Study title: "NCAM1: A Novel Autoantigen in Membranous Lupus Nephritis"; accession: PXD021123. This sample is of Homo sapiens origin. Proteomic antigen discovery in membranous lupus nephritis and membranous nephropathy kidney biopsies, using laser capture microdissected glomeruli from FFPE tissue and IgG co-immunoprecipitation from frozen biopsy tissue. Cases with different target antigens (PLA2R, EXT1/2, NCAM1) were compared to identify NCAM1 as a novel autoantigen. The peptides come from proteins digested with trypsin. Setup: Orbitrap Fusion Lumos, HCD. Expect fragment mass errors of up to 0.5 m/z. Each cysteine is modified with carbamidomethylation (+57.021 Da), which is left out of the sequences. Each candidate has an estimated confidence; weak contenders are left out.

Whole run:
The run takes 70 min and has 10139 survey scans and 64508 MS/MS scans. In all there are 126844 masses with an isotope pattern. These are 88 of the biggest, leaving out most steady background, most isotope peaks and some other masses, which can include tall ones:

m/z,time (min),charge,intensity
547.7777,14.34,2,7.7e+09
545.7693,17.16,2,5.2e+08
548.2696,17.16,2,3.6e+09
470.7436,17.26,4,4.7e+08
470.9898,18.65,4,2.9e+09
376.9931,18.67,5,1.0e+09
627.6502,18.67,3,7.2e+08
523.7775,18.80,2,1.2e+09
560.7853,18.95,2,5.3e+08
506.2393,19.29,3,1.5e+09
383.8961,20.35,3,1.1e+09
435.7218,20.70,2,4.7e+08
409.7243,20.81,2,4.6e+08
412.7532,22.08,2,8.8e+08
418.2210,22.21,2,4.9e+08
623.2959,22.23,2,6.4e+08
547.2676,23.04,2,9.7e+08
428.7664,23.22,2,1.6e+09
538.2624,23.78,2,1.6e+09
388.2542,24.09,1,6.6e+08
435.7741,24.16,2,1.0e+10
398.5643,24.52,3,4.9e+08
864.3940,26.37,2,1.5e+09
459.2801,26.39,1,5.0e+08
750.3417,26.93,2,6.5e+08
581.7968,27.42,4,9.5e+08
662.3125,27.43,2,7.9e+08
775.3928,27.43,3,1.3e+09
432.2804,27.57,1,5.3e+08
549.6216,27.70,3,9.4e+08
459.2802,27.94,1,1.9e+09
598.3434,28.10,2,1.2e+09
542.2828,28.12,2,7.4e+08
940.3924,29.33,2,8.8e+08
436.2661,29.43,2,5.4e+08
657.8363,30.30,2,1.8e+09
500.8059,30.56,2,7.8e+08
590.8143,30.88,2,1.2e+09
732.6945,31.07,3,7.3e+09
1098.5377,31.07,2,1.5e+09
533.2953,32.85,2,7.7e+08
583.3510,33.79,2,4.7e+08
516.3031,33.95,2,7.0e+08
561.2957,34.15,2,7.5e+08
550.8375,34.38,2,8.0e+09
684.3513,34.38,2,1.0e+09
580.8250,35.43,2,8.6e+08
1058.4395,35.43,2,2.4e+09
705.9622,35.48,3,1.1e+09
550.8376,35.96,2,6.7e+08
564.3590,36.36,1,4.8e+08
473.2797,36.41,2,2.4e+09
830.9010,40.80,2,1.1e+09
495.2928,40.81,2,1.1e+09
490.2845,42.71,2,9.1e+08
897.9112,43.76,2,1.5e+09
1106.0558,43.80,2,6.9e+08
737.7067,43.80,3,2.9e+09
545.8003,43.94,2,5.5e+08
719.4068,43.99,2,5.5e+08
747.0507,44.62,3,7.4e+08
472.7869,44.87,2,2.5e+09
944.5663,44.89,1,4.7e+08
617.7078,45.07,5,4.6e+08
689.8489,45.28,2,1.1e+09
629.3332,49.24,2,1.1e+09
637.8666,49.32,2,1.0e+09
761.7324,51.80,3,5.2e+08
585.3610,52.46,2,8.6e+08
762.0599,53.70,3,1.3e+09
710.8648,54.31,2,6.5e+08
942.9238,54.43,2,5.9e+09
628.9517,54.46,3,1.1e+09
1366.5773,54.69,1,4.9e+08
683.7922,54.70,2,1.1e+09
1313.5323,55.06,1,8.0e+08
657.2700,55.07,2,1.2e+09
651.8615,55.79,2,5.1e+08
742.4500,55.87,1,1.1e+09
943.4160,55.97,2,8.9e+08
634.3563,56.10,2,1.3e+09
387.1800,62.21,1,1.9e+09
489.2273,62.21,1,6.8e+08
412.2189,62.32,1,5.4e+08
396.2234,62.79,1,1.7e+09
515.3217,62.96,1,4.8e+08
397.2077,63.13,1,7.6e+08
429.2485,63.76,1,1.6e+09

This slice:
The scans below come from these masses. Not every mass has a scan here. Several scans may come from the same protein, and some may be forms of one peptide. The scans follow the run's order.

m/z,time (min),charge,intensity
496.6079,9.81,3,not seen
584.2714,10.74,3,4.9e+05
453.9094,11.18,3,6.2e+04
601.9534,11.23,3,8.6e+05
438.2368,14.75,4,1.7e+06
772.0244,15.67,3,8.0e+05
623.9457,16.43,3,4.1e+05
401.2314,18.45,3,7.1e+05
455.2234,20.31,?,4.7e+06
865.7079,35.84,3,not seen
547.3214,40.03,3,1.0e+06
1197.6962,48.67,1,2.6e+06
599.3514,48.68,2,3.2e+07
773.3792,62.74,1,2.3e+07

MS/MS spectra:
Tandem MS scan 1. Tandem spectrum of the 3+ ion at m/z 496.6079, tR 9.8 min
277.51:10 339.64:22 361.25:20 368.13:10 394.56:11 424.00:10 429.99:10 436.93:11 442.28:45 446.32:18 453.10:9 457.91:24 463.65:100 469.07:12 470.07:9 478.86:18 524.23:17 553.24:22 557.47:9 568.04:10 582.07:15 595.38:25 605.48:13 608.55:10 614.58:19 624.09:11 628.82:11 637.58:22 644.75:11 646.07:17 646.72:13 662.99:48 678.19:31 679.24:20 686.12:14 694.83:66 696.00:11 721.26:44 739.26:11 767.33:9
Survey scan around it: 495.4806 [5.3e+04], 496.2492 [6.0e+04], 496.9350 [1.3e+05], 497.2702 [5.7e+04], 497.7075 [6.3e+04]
Annotation: 361.25 y7^2, 453.10 b5, 524.23 b6, 553.24 y5, 595.38 b7, 624.09 y6, 721.26 y7, 767.33 b9
Rank 1: RGAPAAATAPAPTAHK, probability 99%
Source protein: Histone H1.10 (H1-10, Q92522)

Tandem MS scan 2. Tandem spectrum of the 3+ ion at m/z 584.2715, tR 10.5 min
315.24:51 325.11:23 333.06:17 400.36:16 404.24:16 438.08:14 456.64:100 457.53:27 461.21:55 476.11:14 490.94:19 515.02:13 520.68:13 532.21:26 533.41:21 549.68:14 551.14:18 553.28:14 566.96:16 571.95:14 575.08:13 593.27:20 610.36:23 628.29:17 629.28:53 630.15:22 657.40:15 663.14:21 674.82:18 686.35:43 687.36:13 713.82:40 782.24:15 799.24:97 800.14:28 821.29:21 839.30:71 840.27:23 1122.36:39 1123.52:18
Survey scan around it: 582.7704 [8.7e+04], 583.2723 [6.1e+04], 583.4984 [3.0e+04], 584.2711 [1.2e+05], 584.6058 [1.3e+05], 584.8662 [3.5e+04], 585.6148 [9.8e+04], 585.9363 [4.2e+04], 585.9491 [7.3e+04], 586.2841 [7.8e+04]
Annotation: 315.24 y7^2, 325.11 b4, 333.06 y3, 400.36 y9^2, 404.24 y4, 438.08 b5, 456.64 y10^2, 461.21 y5, 532.21 y6, 551.14 b6, 610.36 b14^2, 629.28 y7, 630.15 y7 M+1, 657.40 y15^2, 686.35 y8, 687.36 y8 M+1, 713.82 y16^2, 782.24 b9, 799.24 y9 or y18^2, 821.29 b10-H2O, 839.30 b10, 840.27 b10 M+1, 1122.36 b13, 1123.52 b13 M+1
Rank 1: GPP(ox)GP(ox)P(ox)GSSGP(ox)P(ox)GPAGATGR, probability 60% or GP(ox)P(ox)GPP(ox)GSSGP(ox)P(ox)GPAGATGR, probability 5%
The fragments leave the site open.
Source protein: Collagen alpha-4(IV) chain (COL4A4, P53420), if the peptide is right

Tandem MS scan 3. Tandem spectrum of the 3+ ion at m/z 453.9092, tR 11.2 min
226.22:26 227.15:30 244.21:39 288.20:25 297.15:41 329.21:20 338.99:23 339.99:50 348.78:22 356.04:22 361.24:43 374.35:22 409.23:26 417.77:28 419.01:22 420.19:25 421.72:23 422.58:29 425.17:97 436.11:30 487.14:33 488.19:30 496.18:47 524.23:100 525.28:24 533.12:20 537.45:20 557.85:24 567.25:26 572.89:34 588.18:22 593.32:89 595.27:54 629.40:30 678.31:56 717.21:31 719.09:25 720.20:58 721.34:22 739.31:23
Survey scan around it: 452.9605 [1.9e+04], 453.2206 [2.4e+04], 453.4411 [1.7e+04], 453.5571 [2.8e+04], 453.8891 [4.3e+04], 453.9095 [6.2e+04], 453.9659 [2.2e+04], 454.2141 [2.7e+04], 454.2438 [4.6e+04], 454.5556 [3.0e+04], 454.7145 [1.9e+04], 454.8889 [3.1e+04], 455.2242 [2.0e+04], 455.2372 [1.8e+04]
Against scan 1, the neutral mass is about 128.10 Da lighter. Shared peaks include scan 1's b6 and b7. Moved by the same mass, divided by the ion's charge: that scan's y5 to 425.17 (y4 here), y6 to 496.18 (y5 here), y7 to 593.32 (y6 here), y7^2 to 297.15 (y6^2 here).
Annotation: 227.15 y2, 297.15 y6^2, 348.78 b8^2, 374.35 y8-H2O^2, 425.17 y4, 496.18 y5, 524.23 b6, 525.28 b6 M+1, 567.25 b13^2, 593.32 y6, 595.27 b7
Rank 1: RGAPAAATAPAPTAH, probability 99%
Source protein: Histone H1.10 (H1-10, Q92522)

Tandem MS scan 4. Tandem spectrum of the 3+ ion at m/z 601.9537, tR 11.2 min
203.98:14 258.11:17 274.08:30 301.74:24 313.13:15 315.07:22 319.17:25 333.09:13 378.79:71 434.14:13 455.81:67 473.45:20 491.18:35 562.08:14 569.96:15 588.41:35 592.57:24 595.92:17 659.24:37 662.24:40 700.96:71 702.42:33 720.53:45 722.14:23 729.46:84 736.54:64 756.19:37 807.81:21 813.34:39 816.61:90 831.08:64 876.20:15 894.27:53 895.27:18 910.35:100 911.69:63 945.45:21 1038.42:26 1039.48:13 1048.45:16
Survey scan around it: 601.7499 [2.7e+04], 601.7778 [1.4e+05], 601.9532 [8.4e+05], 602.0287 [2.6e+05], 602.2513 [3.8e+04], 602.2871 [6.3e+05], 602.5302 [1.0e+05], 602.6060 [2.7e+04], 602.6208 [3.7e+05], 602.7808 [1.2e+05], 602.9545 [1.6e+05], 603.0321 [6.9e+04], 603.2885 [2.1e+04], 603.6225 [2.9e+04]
Annotation: none made
Rank 1: no peptide assigned

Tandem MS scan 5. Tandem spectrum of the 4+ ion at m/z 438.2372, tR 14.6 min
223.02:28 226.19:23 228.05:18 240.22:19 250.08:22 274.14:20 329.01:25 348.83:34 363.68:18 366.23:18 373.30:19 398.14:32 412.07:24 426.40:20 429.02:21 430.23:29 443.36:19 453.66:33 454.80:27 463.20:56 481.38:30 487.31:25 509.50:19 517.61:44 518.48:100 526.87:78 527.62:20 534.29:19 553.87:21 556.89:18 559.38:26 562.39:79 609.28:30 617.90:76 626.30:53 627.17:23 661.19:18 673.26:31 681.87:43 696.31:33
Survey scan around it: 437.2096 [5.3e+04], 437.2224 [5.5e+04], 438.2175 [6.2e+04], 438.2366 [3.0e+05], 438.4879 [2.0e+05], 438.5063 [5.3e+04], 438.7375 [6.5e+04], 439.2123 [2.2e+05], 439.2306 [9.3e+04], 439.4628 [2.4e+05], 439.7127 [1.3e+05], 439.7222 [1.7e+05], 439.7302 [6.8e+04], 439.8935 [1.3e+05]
Annotation: 274.14 b3, 430.23 y3, 463.20 y7^2, 526.87 y8^2 or y13^3, 559.38 y4, 562.39 y9^2, 626.30 y10^2, 661.19 b12^2, 696.31 y5
Rank 1: TATPQQAQEVHEK(me)LR, probability 80% or TATPQQAQEVHE(me)KLR, probability 10%
The fragments leave the site open.
Source protein: Triosephosphate isomerase (TPI1, P60174)

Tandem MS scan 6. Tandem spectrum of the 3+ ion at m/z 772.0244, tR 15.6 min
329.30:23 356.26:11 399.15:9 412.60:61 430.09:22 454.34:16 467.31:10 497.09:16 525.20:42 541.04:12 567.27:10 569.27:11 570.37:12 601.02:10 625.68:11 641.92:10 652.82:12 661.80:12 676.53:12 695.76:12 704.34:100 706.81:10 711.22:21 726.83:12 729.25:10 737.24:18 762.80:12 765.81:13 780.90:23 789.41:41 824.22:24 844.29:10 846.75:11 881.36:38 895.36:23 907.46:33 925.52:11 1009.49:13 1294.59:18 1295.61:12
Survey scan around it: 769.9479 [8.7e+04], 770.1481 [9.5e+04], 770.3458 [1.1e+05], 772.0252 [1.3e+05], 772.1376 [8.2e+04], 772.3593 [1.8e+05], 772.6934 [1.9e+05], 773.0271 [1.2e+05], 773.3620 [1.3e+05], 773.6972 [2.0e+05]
Annotation: 329.30 y3, 356.26 y7^2, 412.60 y8^2, 454.34 b9^2, 525.20 b5, 541.04 y5, 567.27 b11^2, 704.34 y14^2, 711.22 y7, 737.24 b7, 789.41 y16^2, 824.22 y8, 846.75 y17^2, 881.36 y9, 895.36 y18^2, 907.46 b9, 1009.49 y10 or y20^2, 1294.59 y13, 1295.61 y13 M+1
Rank 1: APKDIPDP(ox)GP(ox)P(ox)GDQGP(ox)P(ox)GPDGPR, probability 70%
Source protein: Collagen alpha-4(IV) chain (COL4A4, P53420), if the peptide is right

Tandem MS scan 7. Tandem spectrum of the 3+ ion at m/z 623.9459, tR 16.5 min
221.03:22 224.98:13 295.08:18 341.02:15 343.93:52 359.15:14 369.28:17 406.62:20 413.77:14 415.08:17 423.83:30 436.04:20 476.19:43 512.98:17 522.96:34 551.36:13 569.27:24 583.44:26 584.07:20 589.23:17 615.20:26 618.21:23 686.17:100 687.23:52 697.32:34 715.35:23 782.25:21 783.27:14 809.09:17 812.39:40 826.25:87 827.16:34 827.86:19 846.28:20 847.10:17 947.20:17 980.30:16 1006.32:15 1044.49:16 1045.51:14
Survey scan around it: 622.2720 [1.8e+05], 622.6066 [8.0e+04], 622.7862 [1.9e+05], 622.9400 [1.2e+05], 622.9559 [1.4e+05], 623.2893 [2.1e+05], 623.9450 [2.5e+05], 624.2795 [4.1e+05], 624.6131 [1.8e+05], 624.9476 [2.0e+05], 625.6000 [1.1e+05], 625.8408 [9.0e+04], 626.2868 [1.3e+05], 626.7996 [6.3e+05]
Annotation: 224.98 b2, 295.08 y5^2, 343.93 y6^2, 413.77 b7^2, 423.83 y7^2, 436.04 b4-H2O, 476.19 y4, 512.98 b9^2, 522.96 y9^2, 569.27 b5, 589.23 y5, 618.21 prec-H2O^3, 686.17 y6, 687.23 y6 M+1, 697.32 b6, 826.25 b7, 827.16 b7 M+1, 846.28 y7, 1006.32 b9-H2O, 1044.49 y9
Rank 1: HSQTDQEPTCPLGM(ox)PR, probability 75% or HSQTDQEPTCPLGMP(ox)R, probability 20%
The fragments leave the site open.
Source protein: Collagen alpha-4(IV) chain (COL4A4, P53420)

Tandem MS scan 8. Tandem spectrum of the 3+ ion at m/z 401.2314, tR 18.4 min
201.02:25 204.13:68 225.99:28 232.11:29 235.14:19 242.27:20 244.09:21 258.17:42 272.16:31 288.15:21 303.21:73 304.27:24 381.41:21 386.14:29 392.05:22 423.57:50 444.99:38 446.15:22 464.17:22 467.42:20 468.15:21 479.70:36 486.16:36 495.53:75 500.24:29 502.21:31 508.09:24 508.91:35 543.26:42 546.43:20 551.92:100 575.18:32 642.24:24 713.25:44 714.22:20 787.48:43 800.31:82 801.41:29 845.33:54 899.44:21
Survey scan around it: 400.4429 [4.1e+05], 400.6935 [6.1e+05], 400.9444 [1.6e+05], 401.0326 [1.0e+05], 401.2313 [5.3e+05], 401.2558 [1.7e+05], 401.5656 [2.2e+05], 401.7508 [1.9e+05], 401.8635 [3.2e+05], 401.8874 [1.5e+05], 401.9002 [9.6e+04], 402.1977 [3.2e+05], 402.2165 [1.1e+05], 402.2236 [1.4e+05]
Annotation: none made
Rank 1: unknown

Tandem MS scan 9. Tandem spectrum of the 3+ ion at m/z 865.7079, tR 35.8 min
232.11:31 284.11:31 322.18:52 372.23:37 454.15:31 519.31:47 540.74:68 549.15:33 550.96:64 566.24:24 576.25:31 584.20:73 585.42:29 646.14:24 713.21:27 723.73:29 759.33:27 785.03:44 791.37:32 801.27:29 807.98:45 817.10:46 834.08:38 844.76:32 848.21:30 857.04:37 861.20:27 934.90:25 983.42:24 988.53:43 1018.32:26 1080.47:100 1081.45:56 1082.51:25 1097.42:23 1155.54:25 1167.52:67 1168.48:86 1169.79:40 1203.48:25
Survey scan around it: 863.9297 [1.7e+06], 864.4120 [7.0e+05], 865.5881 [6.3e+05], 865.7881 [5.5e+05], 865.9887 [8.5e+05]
Annotation: 322.18 y2, 549.15 b12^2, 566.24 y4, 983.42 y8, 1080.47 y9, 1081.45 y9 M+1, 1097.42 b12, 1167.52 y10, 1168.48 b13
Rank 1: MHTGAGDQGGGQALM(ox)SPGSCLEDFR, probability 85%
Source protein: Collagen alpha-4(IV) chain (COL4A4, P53420)

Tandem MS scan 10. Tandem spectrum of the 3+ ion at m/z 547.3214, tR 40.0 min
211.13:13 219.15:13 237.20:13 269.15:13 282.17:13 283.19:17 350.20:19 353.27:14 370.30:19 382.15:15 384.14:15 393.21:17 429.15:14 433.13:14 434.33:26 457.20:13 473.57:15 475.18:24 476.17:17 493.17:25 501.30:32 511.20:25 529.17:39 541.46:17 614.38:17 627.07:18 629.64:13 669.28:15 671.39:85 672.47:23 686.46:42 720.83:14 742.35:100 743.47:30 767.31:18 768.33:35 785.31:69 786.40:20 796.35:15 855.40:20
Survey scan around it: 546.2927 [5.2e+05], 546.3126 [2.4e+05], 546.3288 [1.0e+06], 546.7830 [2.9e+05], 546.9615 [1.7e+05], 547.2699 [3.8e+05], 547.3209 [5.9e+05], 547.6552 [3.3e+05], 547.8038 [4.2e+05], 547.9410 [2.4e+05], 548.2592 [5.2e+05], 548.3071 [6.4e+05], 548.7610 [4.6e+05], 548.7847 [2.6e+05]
Annotation: none made
Rank 1: unassigned

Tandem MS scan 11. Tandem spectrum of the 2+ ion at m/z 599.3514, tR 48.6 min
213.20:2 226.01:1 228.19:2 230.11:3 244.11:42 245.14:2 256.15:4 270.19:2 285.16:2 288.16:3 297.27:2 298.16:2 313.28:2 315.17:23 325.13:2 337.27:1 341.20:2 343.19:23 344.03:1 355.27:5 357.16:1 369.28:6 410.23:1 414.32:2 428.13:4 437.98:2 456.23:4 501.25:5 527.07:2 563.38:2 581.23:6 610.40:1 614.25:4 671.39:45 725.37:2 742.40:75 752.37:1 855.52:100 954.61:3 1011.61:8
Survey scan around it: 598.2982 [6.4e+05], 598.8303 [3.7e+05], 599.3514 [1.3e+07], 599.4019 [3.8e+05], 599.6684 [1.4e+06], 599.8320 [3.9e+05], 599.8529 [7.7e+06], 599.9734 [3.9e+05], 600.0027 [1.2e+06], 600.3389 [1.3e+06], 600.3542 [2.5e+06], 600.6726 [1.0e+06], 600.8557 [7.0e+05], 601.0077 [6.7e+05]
Annotation: 244.11 b3, 270.19 y2-H2O, 288.16 y2, 315.17 a4, 343.19 b4, 369.28 y3-H2O, 456.23 b5, 501.25 y4, 614.25 y5, 671.39 y6, 742.40 y7, 855.52 y8, 954.61 y9, 1011.61 y10
Rank 1: DAGVIAGLNVLR, probability 99%
Source protein: Heat shock 70 kDa protein 1A (HSPA1A, P0DMV8) (or a close relative)

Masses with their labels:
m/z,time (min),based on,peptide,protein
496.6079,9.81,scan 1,RGAPAAATAPAPTAHK,H1-10
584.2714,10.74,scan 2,GPP(ox)GP(ox)P(ox)GSSGP(ox)P(ox)GPAGATGR (uncertain),"COL4A4, if the peptide is right"
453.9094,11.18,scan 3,RGAPAAATAPAPTAH,H1-10
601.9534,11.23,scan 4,no label,-
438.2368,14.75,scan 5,TATPQQAQEVHEK(me)LR (site uncertain),TPI1
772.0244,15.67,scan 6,APKDIPDP(ox)GP(ox)P(ox)GDQGP(ox)P(ox)GPDGPR (uncertain),"COL4A4, if the peptide is right"
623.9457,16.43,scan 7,HSQTDQEPTCPLGM(ox)PR (site uncertain),COL4A4
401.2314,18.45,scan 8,no label,-
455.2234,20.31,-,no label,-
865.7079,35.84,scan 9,MHTGAGDQGGGQALM(ox)SPGSCLEDFR,COL4A4
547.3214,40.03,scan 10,no label,-
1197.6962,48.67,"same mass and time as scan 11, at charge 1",DAGVIAGLNVLR,HSPA1A (or a close relative)
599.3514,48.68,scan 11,DAGVIAGLNVLR,HSPA1A (or a close relative)
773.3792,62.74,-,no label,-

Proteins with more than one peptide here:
- Scans 1 and 3: 2 peptides of Histone H1.10 (H1-10, Q92522). These scans cover residues 128-143 of its 213 residues.
- Scans 7 and 9: 2 peptides of Collagen alpha-4(IV) chain (COL4A4, P53420). These scans cover residues 1471-1486 and 1603-1627 of its 1690 residues. Scans 2 and 6 may belong here too.